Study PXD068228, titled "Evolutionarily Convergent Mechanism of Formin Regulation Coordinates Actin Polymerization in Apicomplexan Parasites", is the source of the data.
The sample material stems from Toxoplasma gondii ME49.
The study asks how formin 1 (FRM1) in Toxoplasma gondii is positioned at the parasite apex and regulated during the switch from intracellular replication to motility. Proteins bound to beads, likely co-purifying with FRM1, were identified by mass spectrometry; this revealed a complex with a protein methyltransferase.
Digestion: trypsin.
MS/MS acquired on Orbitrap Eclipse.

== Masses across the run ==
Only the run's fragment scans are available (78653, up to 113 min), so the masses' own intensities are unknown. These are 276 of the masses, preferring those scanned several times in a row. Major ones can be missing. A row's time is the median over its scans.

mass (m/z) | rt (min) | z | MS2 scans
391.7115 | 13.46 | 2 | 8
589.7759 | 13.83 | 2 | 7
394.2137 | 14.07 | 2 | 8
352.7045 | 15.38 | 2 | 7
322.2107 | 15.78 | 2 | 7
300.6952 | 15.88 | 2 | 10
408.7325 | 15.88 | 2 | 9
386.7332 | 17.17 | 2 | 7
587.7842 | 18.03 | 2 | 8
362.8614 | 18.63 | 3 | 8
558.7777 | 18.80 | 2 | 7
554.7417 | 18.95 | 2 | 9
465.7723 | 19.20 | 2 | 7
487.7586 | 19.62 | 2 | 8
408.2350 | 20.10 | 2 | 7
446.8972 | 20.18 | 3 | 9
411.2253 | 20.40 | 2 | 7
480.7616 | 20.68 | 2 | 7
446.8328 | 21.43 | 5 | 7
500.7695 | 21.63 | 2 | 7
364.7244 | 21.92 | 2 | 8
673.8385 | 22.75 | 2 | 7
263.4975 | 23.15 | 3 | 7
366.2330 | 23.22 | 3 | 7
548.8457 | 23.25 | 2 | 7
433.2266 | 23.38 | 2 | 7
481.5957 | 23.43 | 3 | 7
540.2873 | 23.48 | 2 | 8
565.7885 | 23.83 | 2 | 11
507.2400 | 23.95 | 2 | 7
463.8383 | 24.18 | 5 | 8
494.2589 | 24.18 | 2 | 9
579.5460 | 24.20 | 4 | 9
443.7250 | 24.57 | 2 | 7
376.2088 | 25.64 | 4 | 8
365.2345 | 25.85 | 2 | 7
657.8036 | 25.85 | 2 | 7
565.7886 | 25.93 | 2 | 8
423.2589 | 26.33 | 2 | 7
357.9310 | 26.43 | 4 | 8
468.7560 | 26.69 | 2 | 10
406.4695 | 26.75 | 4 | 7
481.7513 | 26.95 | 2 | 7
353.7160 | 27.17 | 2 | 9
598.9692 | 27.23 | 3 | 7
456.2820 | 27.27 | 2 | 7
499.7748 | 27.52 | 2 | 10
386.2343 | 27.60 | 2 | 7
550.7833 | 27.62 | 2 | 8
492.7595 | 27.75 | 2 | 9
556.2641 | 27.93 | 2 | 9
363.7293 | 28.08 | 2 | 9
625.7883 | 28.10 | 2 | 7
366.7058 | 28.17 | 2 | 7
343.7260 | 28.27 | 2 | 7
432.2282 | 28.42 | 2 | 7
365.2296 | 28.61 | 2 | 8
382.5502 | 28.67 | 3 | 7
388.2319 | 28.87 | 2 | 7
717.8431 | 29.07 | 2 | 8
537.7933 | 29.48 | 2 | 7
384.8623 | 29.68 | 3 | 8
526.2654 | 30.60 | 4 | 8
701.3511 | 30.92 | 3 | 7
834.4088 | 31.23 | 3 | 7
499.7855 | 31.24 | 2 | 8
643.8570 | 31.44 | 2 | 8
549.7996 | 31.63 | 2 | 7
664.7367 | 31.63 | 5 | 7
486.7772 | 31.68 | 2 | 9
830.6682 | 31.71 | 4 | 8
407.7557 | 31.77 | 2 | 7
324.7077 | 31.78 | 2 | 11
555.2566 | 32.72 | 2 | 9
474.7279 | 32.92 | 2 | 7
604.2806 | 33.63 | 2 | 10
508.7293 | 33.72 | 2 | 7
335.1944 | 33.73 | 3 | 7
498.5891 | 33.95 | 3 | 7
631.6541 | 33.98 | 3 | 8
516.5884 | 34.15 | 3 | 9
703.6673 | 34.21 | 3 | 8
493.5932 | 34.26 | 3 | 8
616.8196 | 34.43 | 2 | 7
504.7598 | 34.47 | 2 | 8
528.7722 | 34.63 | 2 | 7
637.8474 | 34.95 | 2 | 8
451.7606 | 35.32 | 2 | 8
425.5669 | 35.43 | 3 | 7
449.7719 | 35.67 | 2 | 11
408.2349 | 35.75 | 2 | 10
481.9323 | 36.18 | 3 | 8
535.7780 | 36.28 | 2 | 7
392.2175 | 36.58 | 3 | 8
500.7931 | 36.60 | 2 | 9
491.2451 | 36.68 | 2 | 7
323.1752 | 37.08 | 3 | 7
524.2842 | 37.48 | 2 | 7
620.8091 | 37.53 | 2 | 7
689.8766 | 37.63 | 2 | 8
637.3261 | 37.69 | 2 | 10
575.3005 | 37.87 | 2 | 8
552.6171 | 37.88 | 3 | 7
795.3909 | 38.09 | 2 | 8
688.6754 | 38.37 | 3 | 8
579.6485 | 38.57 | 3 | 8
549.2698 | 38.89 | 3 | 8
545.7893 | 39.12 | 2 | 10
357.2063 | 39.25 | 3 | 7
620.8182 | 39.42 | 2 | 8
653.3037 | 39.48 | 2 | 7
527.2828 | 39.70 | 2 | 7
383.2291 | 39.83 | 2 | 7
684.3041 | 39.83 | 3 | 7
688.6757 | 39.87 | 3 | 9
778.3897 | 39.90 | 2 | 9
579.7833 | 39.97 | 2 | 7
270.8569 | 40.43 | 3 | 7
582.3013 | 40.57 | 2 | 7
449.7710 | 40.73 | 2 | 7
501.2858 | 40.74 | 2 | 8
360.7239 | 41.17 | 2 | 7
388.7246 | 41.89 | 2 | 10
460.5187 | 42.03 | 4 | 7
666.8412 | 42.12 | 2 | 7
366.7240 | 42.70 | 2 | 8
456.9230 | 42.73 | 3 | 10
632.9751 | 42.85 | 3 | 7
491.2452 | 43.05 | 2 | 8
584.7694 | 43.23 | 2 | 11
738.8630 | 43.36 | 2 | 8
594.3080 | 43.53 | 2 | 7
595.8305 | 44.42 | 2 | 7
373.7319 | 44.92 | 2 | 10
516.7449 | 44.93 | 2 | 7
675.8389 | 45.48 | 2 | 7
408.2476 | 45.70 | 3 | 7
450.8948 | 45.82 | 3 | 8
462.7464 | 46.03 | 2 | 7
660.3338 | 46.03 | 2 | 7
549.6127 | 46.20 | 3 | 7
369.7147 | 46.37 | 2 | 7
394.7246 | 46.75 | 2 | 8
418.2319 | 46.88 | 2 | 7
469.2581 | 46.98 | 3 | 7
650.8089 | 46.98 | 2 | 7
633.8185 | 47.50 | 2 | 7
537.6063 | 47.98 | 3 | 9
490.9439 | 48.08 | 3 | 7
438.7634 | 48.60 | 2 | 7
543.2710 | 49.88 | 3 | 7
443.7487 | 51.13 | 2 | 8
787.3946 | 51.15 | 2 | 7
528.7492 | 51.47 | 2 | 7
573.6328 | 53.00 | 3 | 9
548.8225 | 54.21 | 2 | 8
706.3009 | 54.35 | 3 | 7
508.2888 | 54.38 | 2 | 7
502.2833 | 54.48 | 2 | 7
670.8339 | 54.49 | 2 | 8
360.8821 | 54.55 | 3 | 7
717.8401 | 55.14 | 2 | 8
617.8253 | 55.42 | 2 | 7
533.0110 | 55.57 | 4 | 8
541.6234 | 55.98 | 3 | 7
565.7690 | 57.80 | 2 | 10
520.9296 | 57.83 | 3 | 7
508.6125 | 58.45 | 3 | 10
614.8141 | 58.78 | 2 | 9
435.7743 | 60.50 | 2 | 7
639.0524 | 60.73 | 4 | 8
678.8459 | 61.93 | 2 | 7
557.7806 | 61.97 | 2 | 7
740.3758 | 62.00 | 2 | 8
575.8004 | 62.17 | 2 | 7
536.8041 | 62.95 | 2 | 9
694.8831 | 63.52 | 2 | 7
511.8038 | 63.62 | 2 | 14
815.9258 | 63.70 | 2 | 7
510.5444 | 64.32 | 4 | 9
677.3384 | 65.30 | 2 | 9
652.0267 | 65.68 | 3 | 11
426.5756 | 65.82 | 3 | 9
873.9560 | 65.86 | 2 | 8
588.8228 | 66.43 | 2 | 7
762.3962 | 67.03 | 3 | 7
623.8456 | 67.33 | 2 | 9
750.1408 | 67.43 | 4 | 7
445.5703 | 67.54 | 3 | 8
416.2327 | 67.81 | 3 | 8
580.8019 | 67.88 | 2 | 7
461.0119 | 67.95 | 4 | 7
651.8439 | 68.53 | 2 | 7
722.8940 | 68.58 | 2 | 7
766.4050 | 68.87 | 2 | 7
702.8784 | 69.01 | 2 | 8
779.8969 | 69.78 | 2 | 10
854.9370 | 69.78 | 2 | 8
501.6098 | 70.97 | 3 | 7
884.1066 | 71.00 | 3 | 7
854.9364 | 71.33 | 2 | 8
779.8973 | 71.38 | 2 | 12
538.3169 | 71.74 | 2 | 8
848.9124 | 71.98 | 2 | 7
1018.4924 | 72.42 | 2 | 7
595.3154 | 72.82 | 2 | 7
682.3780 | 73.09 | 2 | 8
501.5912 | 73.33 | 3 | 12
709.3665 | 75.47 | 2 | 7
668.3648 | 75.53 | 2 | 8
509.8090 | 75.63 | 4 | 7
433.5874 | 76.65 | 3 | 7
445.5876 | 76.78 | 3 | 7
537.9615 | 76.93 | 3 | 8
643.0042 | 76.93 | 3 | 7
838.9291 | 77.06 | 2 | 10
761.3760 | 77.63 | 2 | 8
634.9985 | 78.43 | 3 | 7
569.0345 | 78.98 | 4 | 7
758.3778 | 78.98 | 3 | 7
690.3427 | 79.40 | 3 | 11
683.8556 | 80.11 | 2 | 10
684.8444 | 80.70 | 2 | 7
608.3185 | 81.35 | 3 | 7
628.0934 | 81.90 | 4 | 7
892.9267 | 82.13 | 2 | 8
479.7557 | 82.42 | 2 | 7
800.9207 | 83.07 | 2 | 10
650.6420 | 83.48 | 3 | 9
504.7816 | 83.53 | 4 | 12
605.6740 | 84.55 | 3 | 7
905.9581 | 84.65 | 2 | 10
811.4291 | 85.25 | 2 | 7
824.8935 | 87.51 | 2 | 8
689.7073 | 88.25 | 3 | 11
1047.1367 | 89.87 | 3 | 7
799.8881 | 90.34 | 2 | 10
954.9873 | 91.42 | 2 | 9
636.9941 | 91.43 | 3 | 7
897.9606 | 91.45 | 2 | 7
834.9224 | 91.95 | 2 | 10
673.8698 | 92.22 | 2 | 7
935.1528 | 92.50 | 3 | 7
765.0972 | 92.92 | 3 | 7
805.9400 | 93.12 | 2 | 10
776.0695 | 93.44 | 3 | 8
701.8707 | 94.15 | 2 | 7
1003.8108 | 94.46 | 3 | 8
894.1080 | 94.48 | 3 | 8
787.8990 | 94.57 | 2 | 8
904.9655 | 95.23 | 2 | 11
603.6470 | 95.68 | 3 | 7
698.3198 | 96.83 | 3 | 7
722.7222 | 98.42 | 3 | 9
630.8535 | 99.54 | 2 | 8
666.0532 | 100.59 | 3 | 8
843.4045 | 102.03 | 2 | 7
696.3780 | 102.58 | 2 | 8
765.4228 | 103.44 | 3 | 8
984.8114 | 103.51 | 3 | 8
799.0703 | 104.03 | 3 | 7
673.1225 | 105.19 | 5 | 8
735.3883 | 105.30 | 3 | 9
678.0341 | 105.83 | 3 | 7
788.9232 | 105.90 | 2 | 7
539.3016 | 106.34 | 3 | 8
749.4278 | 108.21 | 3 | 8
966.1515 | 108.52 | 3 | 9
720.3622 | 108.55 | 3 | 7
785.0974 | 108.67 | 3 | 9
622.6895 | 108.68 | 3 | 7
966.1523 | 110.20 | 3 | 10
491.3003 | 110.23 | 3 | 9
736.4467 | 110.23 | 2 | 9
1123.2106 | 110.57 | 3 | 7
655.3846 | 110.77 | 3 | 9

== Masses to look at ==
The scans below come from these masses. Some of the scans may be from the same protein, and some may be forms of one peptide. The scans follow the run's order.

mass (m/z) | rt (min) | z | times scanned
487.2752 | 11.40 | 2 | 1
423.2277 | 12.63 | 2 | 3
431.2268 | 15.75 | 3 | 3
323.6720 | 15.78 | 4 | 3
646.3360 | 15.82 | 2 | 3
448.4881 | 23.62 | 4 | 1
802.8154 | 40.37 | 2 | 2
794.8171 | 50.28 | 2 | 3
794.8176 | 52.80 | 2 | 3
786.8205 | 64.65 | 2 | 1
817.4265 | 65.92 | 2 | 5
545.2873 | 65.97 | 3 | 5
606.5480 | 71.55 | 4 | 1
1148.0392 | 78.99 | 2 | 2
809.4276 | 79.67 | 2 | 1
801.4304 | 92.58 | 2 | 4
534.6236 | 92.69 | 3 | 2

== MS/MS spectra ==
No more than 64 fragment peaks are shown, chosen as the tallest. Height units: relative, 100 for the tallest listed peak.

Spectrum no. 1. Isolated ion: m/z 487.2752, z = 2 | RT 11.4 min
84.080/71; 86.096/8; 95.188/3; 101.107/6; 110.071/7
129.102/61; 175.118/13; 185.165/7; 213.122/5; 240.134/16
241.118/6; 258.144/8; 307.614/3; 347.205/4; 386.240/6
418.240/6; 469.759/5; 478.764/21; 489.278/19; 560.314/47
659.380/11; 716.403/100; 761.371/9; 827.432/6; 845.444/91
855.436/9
Fragment matches:
y(1)	175.118
y(3)	347.205
y(4)	418.240
y(5)	489.278
y(6)	560.314
y(7)	659.380
y(8)	716.403
y(9)	845.444
b(2)	258.144
y(9)-18	827.432
b(2)-18	240.134
b(2)-17	241.118
a(1)	101.107
precursor-17^2+	478.764
immonium K-17	84.080
Sequence: KEGVAAATAR - very high, 99%
Source protein: Rhoptry neck protein 2 (RON2, B6KV60)

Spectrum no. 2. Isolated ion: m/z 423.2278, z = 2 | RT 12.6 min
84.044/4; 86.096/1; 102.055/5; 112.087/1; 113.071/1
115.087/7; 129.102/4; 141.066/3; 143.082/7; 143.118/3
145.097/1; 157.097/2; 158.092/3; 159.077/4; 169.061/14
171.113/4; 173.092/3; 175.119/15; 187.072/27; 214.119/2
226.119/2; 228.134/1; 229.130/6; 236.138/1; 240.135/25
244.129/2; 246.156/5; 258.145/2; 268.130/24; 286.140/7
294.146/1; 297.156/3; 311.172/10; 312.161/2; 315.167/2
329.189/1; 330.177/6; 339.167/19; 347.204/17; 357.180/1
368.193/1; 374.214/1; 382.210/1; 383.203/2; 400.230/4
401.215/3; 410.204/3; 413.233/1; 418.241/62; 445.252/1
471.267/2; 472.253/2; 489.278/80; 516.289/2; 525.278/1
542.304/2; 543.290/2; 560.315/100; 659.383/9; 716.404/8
Relative to scan 1, the neutral mass is about 128.09 Da lighter. Shared peaks include that scan's y(1), y(3), y(4), y(5), y(6), y(7) and y(8).
Fragment matches:
y(1)	175.119
y(2)	246.156
y(3)	347.204
y(4)	418.241
y(5)	489.278
y(6)	560.315
y(7)	659.383
y(8)	716.404
b(2)	187.072
b(3)	286.140
b(4)	357.180
y(1)-17	158.092
y(2)-17	229.130
y(3)-17	330.177
y(4)-18	400.230
y(4)-17	401.215
y(5)-18	471.267
y(5)-17	472.253
y(5)-18^2+	236.138
y(6)-18	542.304
y(6)-17	543.290
b(2)-18	169.061
b(3)-18	268.130
b(4)-18	339.167
b(5)-18	410.204
a(1)	102.055
a(2)	159.077
a(3)	258.145
int AA-28	115.087
int GV-28	129.102
int AA	143.082
int VA-28	143.118
int AT-28	145.097
int GV	157.097
int VA	171.113
int AT	173.092
int AAA	214.119
int AAT-18	226.119
int GVA	228.134
int AAT	244.129
int AAAT	315.167
immonium E-18	84.044
immonium R-17	112.087
Sequence: EGVAAATAR - very high, 99%
Source protein: Rhoptry neck protein 2 (RON2, B6KV60)

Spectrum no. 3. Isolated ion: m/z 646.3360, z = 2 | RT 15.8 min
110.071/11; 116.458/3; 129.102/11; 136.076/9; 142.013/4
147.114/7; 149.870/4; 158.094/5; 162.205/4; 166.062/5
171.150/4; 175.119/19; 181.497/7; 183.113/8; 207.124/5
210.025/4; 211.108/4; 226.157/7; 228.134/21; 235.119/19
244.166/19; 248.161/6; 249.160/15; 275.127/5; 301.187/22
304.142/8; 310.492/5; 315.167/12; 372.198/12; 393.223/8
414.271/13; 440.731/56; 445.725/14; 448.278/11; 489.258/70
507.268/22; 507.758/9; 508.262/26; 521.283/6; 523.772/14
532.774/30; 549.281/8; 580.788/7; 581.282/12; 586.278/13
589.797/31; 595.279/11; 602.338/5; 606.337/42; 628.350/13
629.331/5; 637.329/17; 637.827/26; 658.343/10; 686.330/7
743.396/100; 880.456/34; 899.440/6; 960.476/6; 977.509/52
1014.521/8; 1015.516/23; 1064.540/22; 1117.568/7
Fragment matches:
y(1)	175.119
y(3)	393.223
y(4)	507.268
y(5)	606.337
y(6)	743.396
y(6)^2+	372.198
y(7)	880.456
y(7)^2+	440.731
y(8)	977.509
y(8)^2+	489.258
y(9)	1064.540
y(9)^2+	532.774
y(10)^2+	589.797
b(2)	228.134
b(3)	315.167
b(5)	549.281
y(1)-17	158.094
y(8)-17	960.476
y(9)-18^2+	523.772
y(10)-18^2+	580.788
y(10)-17^2+	581.282
b(2)-17	211.108
a(5)	521.283
precursor-18^2+	637.329
precursor-17^2+	637.827
int PH-28	207.124
int PH	235.119
int HH	275.127
immonium H	110.071
Sequence: LNSPHHVNAFR - very high, 99%
Source protein: Rhoptry neck protein 2 (RON2, B6KV60)

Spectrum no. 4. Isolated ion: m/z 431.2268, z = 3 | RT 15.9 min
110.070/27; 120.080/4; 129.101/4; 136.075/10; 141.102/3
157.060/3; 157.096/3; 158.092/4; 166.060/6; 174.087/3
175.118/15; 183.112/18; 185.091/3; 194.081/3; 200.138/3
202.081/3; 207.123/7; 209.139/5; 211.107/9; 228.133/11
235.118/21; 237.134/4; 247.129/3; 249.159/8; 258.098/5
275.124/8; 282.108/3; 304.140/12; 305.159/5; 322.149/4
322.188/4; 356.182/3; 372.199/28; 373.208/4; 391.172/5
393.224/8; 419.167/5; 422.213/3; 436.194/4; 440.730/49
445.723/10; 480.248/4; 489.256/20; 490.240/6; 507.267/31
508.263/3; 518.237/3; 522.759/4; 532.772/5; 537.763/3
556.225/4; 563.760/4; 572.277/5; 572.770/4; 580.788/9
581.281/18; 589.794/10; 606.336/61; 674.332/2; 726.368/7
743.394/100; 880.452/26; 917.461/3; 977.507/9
Same neutral mass as scan 3, in a different charge state and at about the same time. Recurring here: scan 3's y(6), y(6)^2+, y(7), y(7)^2+, y(8), y(8)^2+, y(9)^2+ and y(10)^2+.
Fragment matches:
y(1)	175.118
y(2)	322.188
y(3)	393.224
y(4)	507.267
y(5)	606.336
y(6)	743.394
y(6)^2+	372.199
y(7)	880.452
y(7)^2+	440.730
y(8)	977.507
y(8)^2+	489.256
y(9)^2+	532.772
y(10)^2+	589.794
b(2)	228.133
y(1)-17	158.092
y(2)-17	305.159
y(4)-17	490.240
y(6)-17	726.368
y(10)-18^2+	580.788
y(10)-17^2+	581.281
b(2)-17	211.107
a(2)	200.138
int SP-28	157.096
int NS-28	174.087
int SP	185.091
int NS	202.081
int PH-28	207.123
int HV-28	209.139
int PH	235.118
int HV	237.134
int HH-28	247.129
int HH	275.124
int SPH-18	304.140
int SPH	322.149
int HVNA	422.213
int NSPH	436.194
immonium H	110.070
immonium F	120.080
Sequence: LNSPHHVNAFR - very high, 99%
Source protein: Rhoptry neck protein 2 (RON2, B6KV60)

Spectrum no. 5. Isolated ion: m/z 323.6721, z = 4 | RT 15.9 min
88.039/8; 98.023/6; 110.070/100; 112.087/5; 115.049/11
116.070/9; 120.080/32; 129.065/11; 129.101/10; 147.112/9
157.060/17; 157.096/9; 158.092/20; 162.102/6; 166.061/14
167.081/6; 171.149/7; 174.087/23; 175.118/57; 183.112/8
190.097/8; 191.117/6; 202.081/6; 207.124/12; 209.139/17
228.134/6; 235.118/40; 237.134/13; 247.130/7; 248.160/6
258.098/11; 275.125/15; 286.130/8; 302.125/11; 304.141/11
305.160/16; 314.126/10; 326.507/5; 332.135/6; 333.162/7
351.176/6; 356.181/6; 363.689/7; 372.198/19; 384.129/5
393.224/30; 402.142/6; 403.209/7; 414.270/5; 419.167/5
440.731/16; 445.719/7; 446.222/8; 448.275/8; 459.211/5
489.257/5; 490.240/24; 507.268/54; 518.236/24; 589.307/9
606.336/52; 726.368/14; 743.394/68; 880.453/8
The same neutral mass as scan 4, in a different charge state and at about the same time. Recurring here: scan 4's y(3), y(4), y(5), y(6), y(6)^2+, y(7), y(7)^2+ and y(8)^2+.
Fragment matches:
y(1)	175.118
y(3)	393.224
y(4)	507.268
y(5)	606.336
y(6)	743.394
y(6)^2+	372.198
y(7)	880.453
y(7)^2+	440.731
y(8)^2+	489.257
y(8)^3+	326.507
b(2)	228.134
y(1)-17	158.092
y(2)-17	305.160
y(4)-17	490.240
y(5)-17	589.307
y(6)-17	726.368
y(6)-17^2+	363.689
int NS-28	174.087
int NS	202.081
int PH-28	207.124
int HV-28	209.139
int PH	235.118
int HV	237.134
int HH-28	247.130
int HH	275.125
int HVN	351.176
int SPHH	459.211
immonium H	110.070
immonium R-17	112.087
immonium F	120.080
Sequence: LNSPHHVNAFR - very high, 99%
Source protein: Rhoptry neck protein 2 (RON2, B6KV60)

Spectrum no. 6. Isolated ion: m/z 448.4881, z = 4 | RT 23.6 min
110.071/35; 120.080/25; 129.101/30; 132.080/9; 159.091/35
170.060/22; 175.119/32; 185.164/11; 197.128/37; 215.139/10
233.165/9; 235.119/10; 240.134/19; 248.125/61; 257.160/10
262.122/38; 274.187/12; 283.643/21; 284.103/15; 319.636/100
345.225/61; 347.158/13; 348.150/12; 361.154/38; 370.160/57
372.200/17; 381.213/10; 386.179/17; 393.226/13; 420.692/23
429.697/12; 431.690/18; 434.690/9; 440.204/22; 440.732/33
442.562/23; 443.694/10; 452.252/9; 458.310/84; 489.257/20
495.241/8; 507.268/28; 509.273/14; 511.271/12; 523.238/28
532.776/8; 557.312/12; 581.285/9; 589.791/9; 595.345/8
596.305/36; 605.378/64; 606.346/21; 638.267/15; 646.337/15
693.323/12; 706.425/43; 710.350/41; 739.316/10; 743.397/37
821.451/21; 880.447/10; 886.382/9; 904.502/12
Compared with scan 5, the neutral mass is about 499.26 Da heavier. Shared peaks include that scan's y(3), y(4), y(5), y(6), y(6)^2+, y(7), y(7)^2+ and y(8)^2+.
Fragment matches:
y(1)	175.119
y(3)	393.226
y(4)	507.268
y(5)	606.346
y(6)	743.397
y(6)^2+	372.200
y(7)	880.447
y(7)^2+	440.732
y(8)^2+	489.257
y(9)^2+	532.776
y(10)^2+	589.791
y(11)^2+	646.337
y(10)-17^2+	581.285
b(5)-18	595.345
a(2)	215.139
immonium H	110.071
immonium F	120.080
Sequence: EIEKLNSPHHVNAFR - very high, 99%
Source protein: Rhoptry neck protein 2 (RON2, B6KV60)

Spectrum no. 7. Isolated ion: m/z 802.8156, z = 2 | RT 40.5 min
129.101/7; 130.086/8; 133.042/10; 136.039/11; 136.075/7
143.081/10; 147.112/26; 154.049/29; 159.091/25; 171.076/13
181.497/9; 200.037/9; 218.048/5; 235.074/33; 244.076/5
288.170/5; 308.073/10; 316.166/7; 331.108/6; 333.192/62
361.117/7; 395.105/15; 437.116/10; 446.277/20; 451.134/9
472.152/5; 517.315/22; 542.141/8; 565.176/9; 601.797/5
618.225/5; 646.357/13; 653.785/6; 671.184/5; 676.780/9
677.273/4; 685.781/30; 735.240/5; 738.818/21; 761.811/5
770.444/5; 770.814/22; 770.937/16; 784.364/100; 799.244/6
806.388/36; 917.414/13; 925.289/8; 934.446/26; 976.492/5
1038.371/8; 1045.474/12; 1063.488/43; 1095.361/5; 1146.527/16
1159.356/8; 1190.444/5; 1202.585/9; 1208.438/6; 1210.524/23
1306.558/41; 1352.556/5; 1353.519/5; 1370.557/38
Fragment matches:
y(1)	147.112
y(2)	333.192
y(3)	446.277
y(4)	517.315
y(5)	646.357
y(6)	806.388
y(7)	934.446
y(8)	1063.488
y(9)	1210.524
y(10)	1370.557
y(10)^2+	685.781
b(2)	235.074
b(3)	395.105
b(4)	542.141
b(5)	671.184
b(6)	799.244
b(9)	1159.356
y(1)-18	129.101
y(1)-17	130.086
y(2)-17	316.166
y(7)-17	917.414
y(8)-18	1045.474
y(9)-64	1146.527
y(10)-64	1306.558
y(10)-18	1352.556
y(10)-17	1353.519
y(10)-64^2+	653.785
y(10)-18^2+	676.780
y(10)-17^2+	677.273
b(2)-64	171.076
b(3)-64	331.108
b(6)-64	735.240
b(9)-64	1095.361
b(10)-64	1208.438
precursor-64^2+	770.814
int M(+15.99)C(+57.02)	308.073
int C(+57.02)EA	361.117
int C(+57.02)M(+15.99)E	437.116
int C(+57.02)M(+15.99)EQ	565.176
immonium C(cam)	133.042
immonium W	159.091
Sequence: SM(+15.99)C(+57.02)M(+15.99)EQC(+57.02)EALWK - very high, 99%
Source protein: Rhoptry neck protein 2 (RON2, B6KV60)

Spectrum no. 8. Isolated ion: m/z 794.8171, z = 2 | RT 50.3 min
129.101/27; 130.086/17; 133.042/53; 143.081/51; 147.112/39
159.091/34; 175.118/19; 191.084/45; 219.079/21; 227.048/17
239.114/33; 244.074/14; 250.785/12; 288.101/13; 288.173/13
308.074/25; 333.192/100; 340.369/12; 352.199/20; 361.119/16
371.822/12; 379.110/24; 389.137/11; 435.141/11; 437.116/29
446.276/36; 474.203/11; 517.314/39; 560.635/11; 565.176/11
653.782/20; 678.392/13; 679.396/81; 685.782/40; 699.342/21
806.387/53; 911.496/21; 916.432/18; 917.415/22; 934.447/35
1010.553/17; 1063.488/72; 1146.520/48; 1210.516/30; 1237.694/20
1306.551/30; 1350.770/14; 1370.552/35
Compared with scan 7, the neutral mass is about 16.00 Da lighter. The peaks in common include that scan's y(3), y(4), y(6), y(7), y(8), y(9), y(10) and y(10)^2+. Moved by the same mass: scan 7's b(2) to 219.079, b(3) to 379.110.
Fragment matches:
y(1)	147.112
y(2)	333.192
y(3)	446.276
y(4)	517.314
y(6)	806.387
y(7)	934.447
y(8)	1063.488
y(9)	1210.516
y(10)	1370.552
y(10)^2+	685.782
b(2)	219.079
b(3)	379.110
y(1)-18	129.101
y(1)-17	130.086
y(7)-18	916.432
y(7)-17	917.415
y(9)-64	1146.520
y(10)-64	1306.551
y(10)-64^2+	653.782
a(2)	191.084
int C(+57.02)M(+15.99)	308.074
int C(+57.02)EA	361.119
int C(+57.02)M(+15.99)E	437.116
int C(+57.02)EAL	474.203
int C(+57.02)M(+15.99)EQ	565.176
immonium C(cam)	133.042
immonium W	159.091
Sequence: SMC(+57.02)M(+15.99)EQC(+57.02)EALWK - very high, 99%
Source protein: Rhoptry neck protein 2 (RON2, B6KV60)

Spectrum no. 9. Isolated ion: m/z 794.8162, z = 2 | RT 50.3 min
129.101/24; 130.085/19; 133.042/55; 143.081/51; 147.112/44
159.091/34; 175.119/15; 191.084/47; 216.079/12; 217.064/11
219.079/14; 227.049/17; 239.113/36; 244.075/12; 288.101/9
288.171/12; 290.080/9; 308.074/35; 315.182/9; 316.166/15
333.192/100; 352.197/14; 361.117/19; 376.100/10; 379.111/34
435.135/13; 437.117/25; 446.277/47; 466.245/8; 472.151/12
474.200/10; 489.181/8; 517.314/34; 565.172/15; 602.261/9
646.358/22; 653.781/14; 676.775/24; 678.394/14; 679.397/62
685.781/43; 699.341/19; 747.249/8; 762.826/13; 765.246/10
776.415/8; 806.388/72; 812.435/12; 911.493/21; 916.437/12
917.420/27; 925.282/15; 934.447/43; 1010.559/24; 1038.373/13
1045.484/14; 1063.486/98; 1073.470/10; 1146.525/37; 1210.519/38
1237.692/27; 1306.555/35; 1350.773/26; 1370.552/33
The same precursor as scan 8 and at about the same time. Recurring here: that scan's y(3), y(4), y(6), y(7), y(8), y(9), y(10) and y(10)^2+.
Fragment matches:
y(1)	147.112
y(2)	333.192
y(3)	446.277
y(4)	517.314
y(5)	646.358
y(6)	806.388
y(7)	934.447
y(8)	1063.486
y(9)	1210.519
y(10)	1370.552
y(10)^2+	685.781
b(2)	219.079
b(3)	379.111
y(1)-18	129.101
y(1)-17	130.085
y(2)-18	315.182
y(2)-17	316.166
y(7)-18	916.437
y(7)-17	917.420
y(8)-18	1045.484
y(9)-64	1146.525
y(10)-64	1306.555
y(10)-64^2+	653.781
y(10)-18^2+	676.775
b(6)-18	765.246
a(2)	191.084
int C(+57.02)E	290.080
int C(+57.02)M(+15.99)	308.074
int C(+57.02)EA	361.117
int C(+57.02)M(+15.99)E	437.117
int C(+57.02)EAL	474.200
int C(+57.02)M(+15.99)EQ	565.172
immonium C(cam)	133.042
immonium W	159.091
Sequence: SMC(+57.02)M(+15.99)EQC(+57.02)EALWK - very high, 99%
Source protein: Rhoptry neck protein 2 (RON2, B6KV60)

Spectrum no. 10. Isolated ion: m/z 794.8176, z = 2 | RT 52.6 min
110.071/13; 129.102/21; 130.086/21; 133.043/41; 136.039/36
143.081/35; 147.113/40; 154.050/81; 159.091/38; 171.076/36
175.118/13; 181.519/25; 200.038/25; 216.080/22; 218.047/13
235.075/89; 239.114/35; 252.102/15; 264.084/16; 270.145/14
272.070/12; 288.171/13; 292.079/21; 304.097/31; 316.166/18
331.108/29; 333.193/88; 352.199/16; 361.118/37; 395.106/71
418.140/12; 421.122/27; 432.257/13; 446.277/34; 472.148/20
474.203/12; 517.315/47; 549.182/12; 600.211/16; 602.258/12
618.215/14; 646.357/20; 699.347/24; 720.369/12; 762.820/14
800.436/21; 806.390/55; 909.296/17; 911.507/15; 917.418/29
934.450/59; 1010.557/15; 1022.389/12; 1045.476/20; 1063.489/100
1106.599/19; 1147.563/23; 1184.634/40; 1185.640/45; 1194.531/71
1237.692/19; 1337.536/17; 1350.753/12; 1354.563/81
Same precursor as scan 8, but 2 min later. A modification may sit on another residue here, which would move the fragments between the two sites. The peaks in common include scan 8's y(1), y(2), y(3), y(4), y(6), y(7) and y(8).
Fragment matches:
y(1)	147.113
y(2)	333.193
y(3)	446.277
y(4)	517.315
y(5)	646.357
y(6)	806.390
y(7)	934.450
y(8)	1063.489
y(9)	1194.531
y(10)	1354.563
b(2)	235.075
b(3)	395.106
y(1)-18	129.102
y(1)-17	130.086
y(2)-17	316.166
y(7)-17	917.418
y(8)-18	1045.476
y(10)-17	1337.536
b(2)-64	171.076
b(3)-64	331.108
precursor-64^2+	762.820
int C(+57.02)M-28	264.084
int C(+57.02)M	292.079
int C(+57.02)EA	361.118
int EQC(+57.02)	418.140
int C(+57.02)ME	421.122
int C(+57.02)EAL	474.203
int C(+57.02)MEQ	549.182
immonium C(cam)	133.043
immonium W	159.091
Sequence: SM(+15.99)C(+57.02)MEQC(+57.02)EALWK - very high, 99%
Source protein: Rhoptry neck protein 2 (RON2, B6KV60)

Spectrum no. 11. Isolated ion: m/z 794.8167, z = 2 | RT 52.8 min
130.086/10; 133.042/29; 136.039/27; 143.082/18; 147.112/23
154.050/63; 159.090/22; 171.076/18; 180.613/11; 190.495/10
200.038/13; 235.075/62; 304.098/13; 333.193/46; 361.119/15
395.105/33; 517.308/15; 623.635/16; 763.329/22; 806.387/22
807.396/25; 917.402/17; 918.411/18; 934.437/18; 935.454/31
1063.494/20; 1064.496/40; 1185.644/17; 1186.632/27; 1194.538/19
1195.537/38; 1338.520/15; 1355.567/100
Same precursor as scan 8, but 3 min later. A modification may sit on another residue here, which would move the fragments between the two sites. Recurring here: that scan's y(1), y(2), y(4), y(6), y(7) and y(8).
Fragment matches:
y(1)	147.112
y(2)	333.193
y(4)	517.308
y(6)	806.387
y(7)	934.437
y(8)	1063.494
y(9)	1194.538
b(2)	235.075
b(3)	395.105
y(1)-17	130.086
y(7)-17	917.402
b(2)-64	171.076
int C(+57.02)EA	361.119
immonium C(cam)	133.042
immonium W	159.090
y(7)-17 13C	918.411
Sequence: SM(+15.99)C(+57.02)MEQC(+57.02)EALWK - very high, 99%
Source protein: Rhoptry neck protein 2 (RON2, B6KV60)

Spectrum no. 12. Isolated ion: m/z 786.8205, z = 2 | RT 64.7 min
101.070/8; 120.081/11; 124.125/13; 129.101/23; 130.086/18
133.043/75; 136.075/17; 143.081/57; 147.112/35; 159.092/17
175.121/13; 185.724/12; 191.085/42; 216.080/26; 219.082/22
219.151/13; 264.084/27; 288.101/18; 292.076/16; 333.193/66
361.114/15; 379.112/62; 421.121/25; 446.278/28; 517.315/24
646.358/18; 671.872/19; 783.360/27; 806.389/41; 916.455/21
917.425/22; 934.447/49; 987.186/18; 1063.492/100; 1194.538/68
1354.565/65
Compared with scan 9, the neutral mass is about 15.99 Da lighter. The peaks in common include scan 9's y(1), y(2), y(3), y(4), y(5), y(6), y(7) and y(8). Moved by the same mass: scan 9's y(9) to 1194.538, y(10) to 1354.565.
Fragment matches:
y(1)	147.112
y(2)	333.193
y(3)	446.278
y(4)	517.315
y(5)	646.358
y(6)	806.389
y(7)	934.447
y(8)	1063.492
y(9)	1194.538
y(10)	1354.565
b(2)	219.082
b(3)	379.112
y(1)-18	129.101
y(1)-17	130.086
y(7)-17	917.425
a(2)	191.085
int C(+57.02)ME	421.121
immonium Q	101.070
immonium C(cam)	133.043
immonium W	159.092
Sequence: SMC(+57.02)MEQC(+57.02)EALWK - very high, 99%
Source protein: Rhoptry neck protein 2 (RON2, B6KV60)

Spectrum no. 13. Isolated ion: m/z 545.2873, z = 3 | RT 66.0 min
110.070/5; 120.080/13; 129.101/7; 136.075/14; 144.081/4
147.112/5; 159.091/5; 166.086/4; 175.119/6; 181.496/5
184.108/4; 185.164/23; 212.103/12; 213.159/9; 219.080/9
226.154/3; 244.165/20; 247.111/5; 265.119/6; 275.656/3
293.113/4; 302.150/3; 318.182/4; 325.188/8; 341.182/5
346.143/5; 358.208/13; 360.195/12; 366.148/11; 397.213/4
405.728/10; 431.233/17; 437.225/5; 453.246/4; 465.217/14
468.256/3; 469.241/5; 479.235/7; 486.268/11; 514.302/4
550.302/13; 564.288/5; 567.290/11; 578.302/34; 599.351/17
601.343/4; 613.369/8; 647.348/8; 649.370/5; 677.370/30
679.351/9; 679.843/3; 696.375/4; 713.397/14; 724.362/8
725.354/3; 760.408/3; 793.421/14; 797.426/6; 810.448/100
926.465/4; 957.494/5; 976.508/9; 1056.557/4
Fragment matches:
y(1)	147.112
y(2)	244.165
y(3)	358.208
y(4)	486.268
y(5)	599.351
y(6)	713.397
y(7)	810.448
y(7)^2+	405.728
y(8)	957.494
y(9)	1056.557
b(2)	213.159
b(3)	360.195
b(4)	431.233
b(5)	578.302
b(6)	677.370
y(1)-18	129.101
y(2)-18	226.154
y(3)-17	341.182
y(4)-18	468.256
y(4)-17	469.241
y(6)-17	696.375
y(7)-17	793.421
y(7)-17^2+	397.213
b(5)-64	514.302
b(6)-64	613.369
b(7)-64	760.408
a(2)	185.164
a(6)	649.370
int PN-28	184.108
int PN	212.103
int M(+15.99)A	219.080
int VM(+15.99)	247.111
int AFV	318.182
int PNL	325.188
int M(+15.99)AF	366.148
int PNLQ	453.246
int VM(+15.99)AF	465.217
int PNLQN	567.290
immonium F	120.080
Sequence: LVM(+15.99)AFVM(+15.99)PNLQNPK - very high, 99%
Source protein: Rhoptry neck protein 2 (RON2, B6KV60)

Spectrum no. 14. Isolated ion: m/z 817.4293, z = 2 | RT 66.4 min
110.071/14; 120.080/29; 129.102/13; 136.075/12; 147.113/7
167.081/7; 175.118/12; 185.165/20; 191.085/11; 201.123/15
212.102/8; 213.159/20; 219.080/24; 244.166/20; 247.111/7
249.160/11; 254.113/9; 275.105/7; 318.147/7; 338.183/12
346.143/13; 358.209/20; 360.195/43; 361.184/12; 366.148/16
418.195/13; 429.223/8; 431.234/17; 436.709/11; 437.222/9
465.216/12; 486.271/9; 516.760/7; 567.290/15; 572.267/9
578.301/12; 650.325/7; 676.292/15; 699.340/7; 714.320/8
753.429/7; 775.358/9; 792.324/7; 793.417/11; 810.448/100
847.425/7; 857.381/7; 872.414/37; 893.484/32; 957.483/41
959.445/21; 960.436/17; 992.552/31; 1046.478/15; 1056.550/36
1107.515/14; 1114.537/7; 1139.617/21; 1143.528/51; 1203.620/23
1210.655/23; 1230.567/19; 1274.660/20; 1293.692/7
The same neutral mass as scan 13, in a different charge state and at about the same time. Shared peaks include that scan's b(5), y(1), y(2), y(3), y(4), y(7), y(8) and y(9).
Fragment matches:
y(1)	147.113
y(2)	244.166
y(3)	358.209
y(4)	486.271
y(7)	810.448
y(8)	957.483
y(9)	1056.550
y(10)	1203.620
y(11)	1274.660
b(2)	213.159
b(3)	360.195
b(4)	431.234
b(5)	578.301
y(1)-18	129.102
y(7)-17	793.417
y(8)-64	893.484
y(9)-64	992.552
y(10)-64	1139.617
y(11)-64	1210.655
a(2)	185.165
int VM(+15.99)A	318.147
int M(+15.99)AF	366.148
int VM(+15.99)AF	465.216
int PNLQN	567.290
immonium F	120.080
Sequence: LVM(+15.99)AFVM(+15.99)PNLQNPK - very high, 99%
Source protein: Rhoptry neck protein 2 (RON2, B6KV60)

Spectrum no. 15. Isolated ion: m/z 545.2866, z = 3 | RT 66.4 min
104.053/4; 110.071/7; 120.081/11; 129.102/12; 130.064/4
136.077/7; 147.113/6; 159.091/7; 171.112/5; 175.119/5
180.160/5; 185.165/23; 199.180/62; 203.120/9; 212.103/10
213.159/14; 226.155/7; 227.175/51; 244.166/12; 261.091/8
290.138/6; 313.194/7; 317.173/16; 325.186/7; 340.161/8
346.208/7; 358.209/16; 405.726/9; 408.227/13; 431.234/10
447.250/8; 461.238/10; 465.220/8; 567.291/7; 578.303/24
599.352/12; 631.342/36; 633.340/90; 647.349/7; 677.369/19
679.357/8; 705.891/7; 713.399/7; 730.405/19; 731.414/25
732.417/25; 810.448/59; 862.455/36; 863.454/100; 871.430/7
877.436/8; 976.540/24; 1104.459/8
Same precursor as scan 13 and at about the same time. Shared peaks include scan 13's b(6), y(1), y(2), y(3), y(5), y(6), y(7) and y(7)^2+.
Fragment matches:
y(1)	147.113
y(2)	244.166
y(3)	358.209
y(5)	599.352
y(6)	713.399
y(7)	810.448
y(7)^2+	405.726
b(2)	213.159
b(4)	431.234
b(5)	578.303
b(6)	677.369
y(1)-18	129.102
y(2)-18	226.155
a(2)	185.165
int PNL	325.186
int QNP	340.161
int VM(+15.99)AF	465.220
int PNLQN	567.291
immonium M	104.053
immonium F	120.081
Sequence: LVM(+15.99)AFVM(+15.99)PNLQNPK - very high, 99%
Source protein: Rhoptry neck protein 2 (RON2, B6KV60)

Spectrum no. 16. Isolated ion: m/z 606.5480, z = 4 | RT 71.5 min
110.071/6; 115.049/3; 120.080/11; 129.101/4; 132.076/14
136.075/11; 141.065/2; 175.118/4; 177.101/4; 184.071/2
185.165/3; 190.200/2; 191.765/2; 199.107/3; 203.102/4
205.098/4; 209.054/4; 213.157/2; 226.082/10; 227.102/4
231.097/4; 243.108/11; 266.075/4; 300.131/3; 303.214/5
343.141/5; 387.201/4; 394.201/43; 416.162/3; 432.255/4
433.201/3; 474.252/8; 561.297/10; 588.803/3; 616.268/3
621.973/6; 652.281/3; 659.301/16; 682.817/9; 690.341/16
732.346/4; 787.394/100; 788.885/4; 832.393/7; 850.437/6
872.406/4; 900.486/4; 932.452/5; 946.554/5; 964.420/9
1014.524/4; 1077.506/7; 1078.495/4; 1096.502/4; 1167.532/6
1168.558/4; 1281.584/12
Fragment matches:
y(2)	303.214
y(3)	432.255
y(4)	561.297
y(5)	690.341
y(6)	787.394
y(6)^2+	394.201
y(7)	900.486
y(8)	1014.524
y(13)^2+	832.393
y(15)^2+	932.452
y(15)^3+	621.973
b(2)	243.108
b(3)	300.131
y(1)-18	129.101
b(2)-17	226.082
int GF-28	177.101
int PE-28	199.107
int GF	205.098
int PE	227.102
immonium H	110.071
immonium F	120.080
immonium Y	136.075
Sequence: NQGFLSIHYDYANLPEEERK - very high, 99%
Source protein: Rhoptry neck protein 2 (RON2, B6KV60)

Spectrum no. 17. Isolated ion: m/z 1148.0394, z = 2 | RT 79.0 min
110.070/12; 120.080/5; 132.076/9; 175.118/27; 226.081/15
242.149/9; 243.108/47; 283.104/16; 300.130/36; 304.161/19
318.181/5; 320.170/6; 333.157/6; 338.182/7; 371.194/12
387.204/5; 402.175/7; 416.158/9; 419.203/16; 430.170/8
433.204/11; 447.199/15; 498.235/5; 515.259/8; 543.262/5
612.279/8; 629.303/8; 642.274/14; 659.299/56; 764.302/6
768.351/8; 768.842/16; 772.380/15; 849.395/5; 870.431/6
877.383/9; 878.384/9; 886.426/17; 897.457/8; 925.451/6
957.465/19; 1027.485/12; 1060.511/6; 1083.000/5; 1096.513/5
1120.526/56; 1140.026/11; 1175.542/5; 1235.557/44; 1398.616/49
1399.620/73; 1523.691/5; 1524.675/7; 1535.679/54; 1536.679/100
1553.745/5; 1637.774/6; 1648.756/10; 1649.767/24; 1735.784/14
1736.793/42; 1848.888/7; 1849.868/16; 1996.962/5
Compared with scan 16, this peptide measures about 128.10 Da lighter. The peaks in common include that scan's b(2) and b(3). Shifted by that mass: scan 16's y(2) to 175.118 (y(1) here), y(3) to 304.161 (y(2) here), y(4) to 433.204 (y(3) here), y(6) to 659.299 (y(5) here), y(7) to 772.380 (y(6) here).
Fragment matches:
y(1)	175.118
y(2)	304.161
y(3)	433.204
y(5)	659.299
y(6)	772.380
y(7)	886.426
y(8)	957.465
y(9)	1120.526
y(10)	1235.557
y(11)	1398.616
y(12)	1535.679
y(12)^2+	768.351
y(13)	1648.756
y(14)	1735.784
y(15)	1848.888
b(2)	243.108
b(3)	300.130
b(4)	447.199
b(8)	897.457
b(9)	1060.511
b(10)	1175.542
b(13)	1523.691
y(5)-17	642.274
b(2)-17	226.081
b(3)-17	283.104
b(4)-17	430.170
b(5)-17	543.262
b(6)-18	629.303
a(4)	419.203
int GFL	318.181
int SIH-18	320.170
int QGF	333.157
int SIH	338.182
int HYD	416.158
immonium H	110.070
immonium F	120.080
y(11) 13C	1399.620
y(12) 13C	1536.679
Sequence: NQGFLSIHYDYANLPEEER - very high, 99%
Source protein: Rhoptry neck protein 2 (RON2, B6KV60)

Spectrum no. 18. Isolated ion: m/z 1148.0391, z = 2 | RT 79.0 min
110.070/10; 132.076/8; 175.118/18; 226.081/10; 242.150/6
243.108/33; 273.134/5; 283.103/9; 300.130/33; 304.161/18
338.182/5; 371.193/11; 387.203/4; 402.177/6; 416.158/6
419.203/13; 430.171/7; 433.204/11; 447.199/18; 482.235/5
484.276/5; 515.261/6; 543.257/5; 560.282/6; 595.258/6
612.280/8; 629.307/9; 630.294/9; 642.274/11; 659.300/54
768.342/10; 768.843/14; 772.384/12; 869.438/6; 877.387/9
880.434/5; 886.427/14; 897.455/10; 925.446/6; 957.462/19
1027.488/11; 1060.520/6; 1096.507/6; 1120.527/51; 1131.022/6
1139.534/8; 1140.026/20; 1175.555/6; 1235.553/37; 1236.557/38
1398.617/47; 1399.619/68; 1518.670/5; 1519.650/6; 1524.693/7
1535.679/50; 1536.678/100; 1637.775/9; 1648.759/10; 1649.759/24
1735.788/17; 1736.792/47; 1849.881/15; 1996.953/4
The same precursor as scan 17 and at about the same time. Shared peaks include that scan's y(8), y(9), y(10), y(11), y(12), y(12)^2+, y(13) and y(14).
Fragment matches:
y(1)	175.118
y(2)	304.161
y(3)	433.204
y(5)	659.300
y(6)	772.384
y(7)	886.427
y(8)	957.462
y(9)	1120.527
y(10)	1235.553
y(11)	1398.617
y(12)	1535.679
y(12)^2+	768.342
y(13)	1648.759
y(14)	1735.788
b(2)	243.108
b(3)	300.130
b(4)	447.199
b(5)	560.282
b(8)	897.455
b(9)	1060.520
b(10)	1175.555
y(5)-17	642.274
b(2)-17	226.081
b(3)-17	283.103
b(4)-17	430.171
b(5)-17	543.257
b(6)-18	629.307
b(6)-17	630.294
b(8)-17	880.434
a(4)	419.203
int SIH	338.182
int HYD	416.158
immonium H	110.070
y(12)^2+ 13C	768.843
y(10) 13C	1236.557
y(11) 13C	1399.619
Sequence: NQGFLSIHYDYANLPEEER - very high, 99%
Source protein: Rhoptry neck protein 2 (RON2, B6KV60)

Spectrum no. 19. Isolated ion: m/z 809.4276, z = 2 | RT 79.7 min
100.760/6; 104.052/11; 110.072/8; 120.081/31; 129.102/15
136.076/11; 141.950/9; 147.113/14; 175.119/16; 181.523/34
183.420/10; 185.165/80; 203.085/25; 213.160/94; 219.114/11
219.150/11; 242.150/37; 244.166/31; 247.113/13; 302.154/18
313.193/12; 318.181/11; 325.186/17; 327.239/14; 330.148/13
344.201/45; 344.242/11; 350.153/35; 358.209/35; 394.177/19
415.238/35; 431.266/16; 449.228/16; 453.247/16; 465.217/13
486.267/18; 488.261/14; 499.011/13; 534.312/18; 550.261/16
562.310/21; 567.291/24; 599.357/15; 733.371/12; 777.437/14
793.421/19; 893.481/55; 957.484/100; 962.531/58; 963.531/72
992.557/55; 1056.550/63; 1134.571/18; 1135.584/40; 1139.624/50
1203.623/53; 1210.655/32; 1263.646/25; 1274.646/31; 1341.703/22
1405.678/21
Compared with scan 15, the neutral mass is about 16.00 Da lighter. The peaks in common include that scan's b(2), y(1), y(2), y(3) and y(5). Moved by the same mass: scan 15's b(4) to 415.238, b(5) to 562.310.
Fragment matches:
y(1)	147.113
y(2)	244.166
y(3)	358.209
y(4)	486.267
y(5)	599.357
y(8)	957.484
y(9)	1056.550
y(10)	1203.623
y(11)	1274.646
b(2)	213.160
b(3)	344.201
b(4)	415.238
b(5)	562.310
y(1)-18	129.102
y(7)-17	793.421
y(8)-64	893.481
y(9)-64	992.557
y(10)-64	1139.624
y(11)-64	1210.655
y(12)-64	1341.703
a(2)	185.165
a(5)	534.312
int MA	203.085
int AF	219.114
int LQ	242.150
int VM(+15.99)	247.113
int VMA	302.154
int AFV	318.181
int PNL	325.186
int MAF	350.153
int FVM(+15.99)	394.177
int PNLQ	453.247
int AFVM(+15.99)	465.217
int PNLQN	567.291
immonium M	104.052
immonium F	120.081
Sequence: LVMAFVM(+15.99)PNLQNPK - very high, 99%
Source protein: Rhoptry neck protein 2 (RON2, B6KV60)

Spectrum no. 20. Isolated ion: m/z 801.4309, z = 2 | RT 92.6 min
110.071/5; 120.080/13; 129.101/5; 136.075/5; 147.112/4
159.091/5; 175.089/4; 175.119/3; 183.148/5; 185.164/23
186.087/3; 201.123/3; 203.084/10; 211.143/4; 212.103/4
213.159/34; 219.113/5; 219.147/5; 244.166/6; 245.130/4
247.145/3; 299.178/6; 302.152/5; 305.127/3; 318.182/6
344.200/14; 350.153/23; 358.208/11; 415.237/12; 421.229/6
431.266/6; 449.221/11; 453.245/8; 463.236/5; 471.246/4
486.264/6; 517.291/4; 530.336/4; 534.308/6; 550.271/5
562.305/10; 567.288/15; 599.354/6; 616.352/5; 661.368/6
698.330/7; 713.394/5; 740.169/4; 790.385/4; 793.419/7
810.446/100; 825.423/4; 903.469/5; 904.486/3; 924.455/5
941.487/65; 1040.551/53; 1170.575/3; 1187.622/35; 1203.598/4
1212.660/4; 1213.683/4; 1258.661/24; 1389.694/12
Compared with scan 19, this peptide measures about 15.99 Da lighter. Shared peaks include that scan's b(3), b(4), b(5), y(1), y(2), y(3), y(4) and y(5). Shifted by that mass: scan 19's y(8) to 941.487, y(9) to 1040.551, y(10) to 1187.622, y(11) to 1258.661.
Fragment matches:
y(1)	147.112
y(2)	244.166
y(3)	358.208
y(4)	486.264
y(5)	599.354
y(6)	713.394
y(7)	810.446
y(8)	941.487
y(8)^2+	471.246
y(9)	1040.551
y(10)	1187.622
y(11)	1258.661
y(12)	1389.694
b(2)	213.159
b(3)	344.200
b(4)	415.237
b(5)	562.305
b(6)	661.368
y(1)-18	129.101
y(7)-17	793.419
y(8)-17	924.455
a(2)	185.164
a(5)	534.308
int MA-28	175.089
int MA	203.084
int PN	212.103
int AF	219.113
int FV-28	219.147
int FV	247.145
int VMA	302.152
int AFV	318.182
int MAF	350.153
int VMAF	449.221
int PNLQ	453.245
int PNLQN	567.288
immonium F	120.080
Sequence: LVMAFVMPNLQNPK - very high, 99%
Source protein: Rhoptry neck protein 2 (RON2, B6KV60)

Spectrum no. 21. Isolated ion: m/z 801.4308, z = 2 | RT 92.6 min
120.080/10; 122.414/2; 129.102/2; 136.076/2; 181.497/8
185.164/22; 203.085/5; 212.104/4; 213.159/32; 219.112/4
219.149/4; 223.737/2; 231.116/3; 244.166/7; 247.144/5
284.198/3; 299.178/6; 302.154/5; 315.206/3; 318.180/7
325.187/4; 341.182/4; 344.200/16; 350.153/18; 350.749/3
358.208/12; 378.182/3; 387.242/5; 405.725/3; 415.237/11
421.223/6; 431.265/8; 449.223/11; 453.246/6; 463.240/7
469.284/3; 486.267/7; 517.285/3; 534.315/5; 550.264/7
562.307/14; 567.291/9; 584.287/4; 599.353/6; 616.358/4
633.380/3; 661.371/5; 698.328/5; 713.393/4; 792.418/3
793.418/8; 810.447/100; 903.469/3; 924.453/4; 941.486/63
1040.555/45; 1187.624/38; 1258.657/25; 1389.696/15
The same precursor as scan 20 and at about the same time. The peaks in common include scan 20's y(5), y(6), y(7), y(8), y(9), y(10), y(11) and y(12).
Fragment matches:
y(2)	244.166
y(3)	358.208
y(4)	486.267
y(5)	599.353
y(6)	713.393
y(7)	810.447
y(7)^2+	405.725
y(8)	941.486
y(9)	1040.555
y(10)	1187.624
y(11)	1258.657
y(12)	1389.696
b(2)	213.159
b(3)	344.200
b(4)	415.237
b(5)	562.307
b(6)	661.371
b(7)	792.418
y(1)-18	129.102
y(3)-17	341.182
y(7)-17	793.418
y(8)-17	924.453
a(2)	185.164
a(4)	387.242
a(5)	534.315
a(6)	633.380
int MA	203.085
int PN	212.104
int AF	219.112
int FV-28	219.149
int VM	231.116
int FV	247.144
int VMA	302.154
int AFV	318.180
int PNL	325.187
int MAF	350.153
int FVM	378.182
int VMAF	449.223
int PNLQ	453.246
int PNLQN	567.291
immonium F	120.080
Sequence: LVMAFVMPNLQNPK - very high, 99%
Source protein: Rhoptry neck protein 2 (RON2, B6KV60)

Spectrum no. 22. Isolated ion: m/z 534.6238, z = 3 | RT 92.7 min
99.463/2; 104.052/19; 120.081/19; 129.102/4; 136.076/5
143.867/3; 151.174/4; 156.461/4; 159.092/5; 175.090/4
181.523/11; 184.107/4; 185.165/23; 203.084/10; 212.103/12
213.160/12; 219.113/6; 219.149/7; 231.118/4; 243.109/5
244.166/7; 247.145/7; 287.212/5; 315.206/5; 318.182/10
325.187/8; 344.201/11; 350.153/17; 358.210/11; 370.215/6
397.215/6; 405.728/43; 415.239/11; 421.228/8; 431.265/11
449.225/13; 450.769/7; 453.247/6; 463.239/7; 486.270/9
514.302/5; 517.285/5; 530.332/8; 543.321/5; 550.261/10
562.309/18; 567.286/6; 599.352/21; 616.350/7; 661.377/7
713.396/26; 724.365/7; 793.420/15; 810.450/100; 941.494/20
Same neutral mass as scan 20, in a different charge state and at about the same time. Recurring here: scan 20's b(6), y(2), y(3), y(4), y(5), y(6), y(7) and y(8).
Fragment matches:
y(2)	244.166
y(3)	358.210
y(4)	486.270
y(5)	599.352
y(6)	713.396
y(7)	810.450
y(7)^2+	405.728
y(8)	941.494
b(2)	213.160
b(3)	344.201
b(4)	415.239
b(5)	562.309
b(6)	661.377
y(1)-18	129.102
y(7)-17	793.420
y(7)-17^2+	397.215
a(2)	185.165
int MA-28	175.090
int PN-28	184.107
int MA	203.084
int PN	212.103
int AF	219.113
int FV-28	219.149
int VM	231.118
int QN	243.109
int FV	247.145
int AFV	318.182
int PNL	325.187
int MAF	350.153
int VMAF	449.225
int PNLQ	453.247
int PNLQN	567.286
immonium M	104.052
immonium F	120.081
Sequence: LVMAFVMPNLQNPK - very high, 99%
Source protein: Rhoptry neck protein 2 (RON2, B6KV60)

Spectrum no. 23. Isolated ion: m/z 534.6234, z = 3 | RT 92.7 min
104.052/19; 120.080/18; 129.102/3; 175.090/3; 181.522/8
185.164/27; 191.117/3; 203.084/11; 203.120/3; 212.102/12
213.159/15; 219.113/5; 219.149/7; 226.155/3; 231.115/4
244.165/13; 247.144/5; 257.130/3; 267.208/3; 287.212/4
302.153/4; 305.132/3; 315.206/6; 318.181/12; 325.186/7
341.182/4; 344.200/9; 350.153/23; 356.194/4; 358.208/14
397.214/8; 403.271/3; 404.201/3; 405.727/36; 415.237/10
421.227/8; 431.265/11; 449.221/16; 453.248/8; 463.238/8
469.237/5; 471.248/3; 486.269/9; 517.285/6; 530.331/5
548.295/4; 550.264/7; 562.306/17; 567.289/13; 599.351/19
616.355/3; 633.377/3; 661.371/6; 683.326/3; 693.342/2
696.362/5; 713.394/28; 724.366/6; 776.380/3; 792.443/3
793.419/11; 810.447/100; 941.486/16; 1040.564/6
The same neutral mass as scan 20, at another charge and at about the same time. Recurring here: scan 20's y(3), y(4), y(5), y(6), y(7), y(8), y(8)^2+ and y(9).
Fragment matches:
y(2)	244.165
y(3)	358.208
y(4)	486.269
y(5)	599.351
y(6)	713.394
y(7)	810.447
y(7)^2+	405.727
y(8)	941.486
y(8)^2+	471.248
y(9)	1040.564
b(2)	213.159
b(3)	344.200
b(4)	415.237
b(5)	562.306
b(6)	661.371
y(1)-18	129.102
y(2)-18	226.155
y(3)-17	341.182
y(4)-17	469.237
y(6)-17	696.362
y(7)-17	793.419
y(7)-17^2+	397.214
a(2)	185.164
a(6)	633.377
int MA-28	175.090
int AF-28	191.117
int MA	203.084
int VM-28	203.120
int PN	212.102
int AF	219.113
int FV-28	219.149
int VM	231.115
int FV	247.144
int VMA	302.153
int AFV	318.181
int PNL	325.186
int MAF	350.153
int NLQ	356.194
int VMAF	449.221
int PNLQ	453.248
int PNLQN	567.289
immonium M	104.052
immonium F	120.080
Sequence: LVMAFVMPNLQNPK - very high, 99%
Source protein: Rhoptry neck protein 2 (RON2, B6KV60)

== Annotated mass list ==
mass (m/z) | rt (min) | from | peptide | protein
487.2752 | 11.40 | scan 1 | KEGVAAATAR | RON2
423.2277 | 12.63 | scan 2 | EGVAAATAR | RON2
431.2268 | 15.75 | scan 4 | LNSPHHVNAFR | RON2
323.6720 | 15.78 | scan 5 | LNSPHHVNAFR | RON2
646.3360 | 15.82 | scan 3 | LNSPHHVNAFR | RON2
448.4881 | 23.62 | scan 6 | EIEKLNSPHHVNAFR | RON2
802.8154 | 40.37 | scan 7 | SM(+15.99)C(+57.02)M(+15.99)EQC(+57.02)EALWK | RON2
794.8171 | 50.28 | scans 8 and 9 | SMC(+57.02)M(+15.99)EQC(+57.02)EALWK | RON2
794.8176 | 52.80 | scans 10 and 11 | SM(+15.99)C(+57.02)MEQC(+57.02)EALWK | RON2
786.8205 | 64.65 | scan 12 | SMC(+57.02)MEQC(+57.02)EALWK | RON2
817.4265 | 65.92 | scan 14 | LVM(+15.99)AFVM(+15.99)PNLQNPK | RON2
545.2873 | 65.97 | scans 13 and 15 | LVM(+15.99)AFVM(+15.99)PNLQNPK | RON2
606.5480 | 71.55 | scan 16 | NQGFLSIHYDYANLPEEERK | RON2
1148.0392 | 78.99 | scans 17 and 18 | NQGFLSIHYDYANLPEEER | RON2
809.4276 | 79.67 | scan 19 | LVMAFVM(+15.99)PNLQNPK | RON2
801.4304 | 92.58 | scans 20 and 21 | LVMAFVMPNLQNPK | RON2
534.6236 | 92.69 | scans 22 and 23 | LVMAFVMPNLQNPK | RON2

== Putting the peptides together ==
- Scans 1, 2, 3, 4, 5, 6, 7, 8, 9, 10, 11, 12, 13, 14, 15, 16, 17, 18, 19, 20, 21, 22 and 23: 8 peptides of Rhoptry neck protein 2 (RON2, B6KV60). These scans cover residues 1108-1137, 1143-1168 and 1182-1196 of its 1479 residues.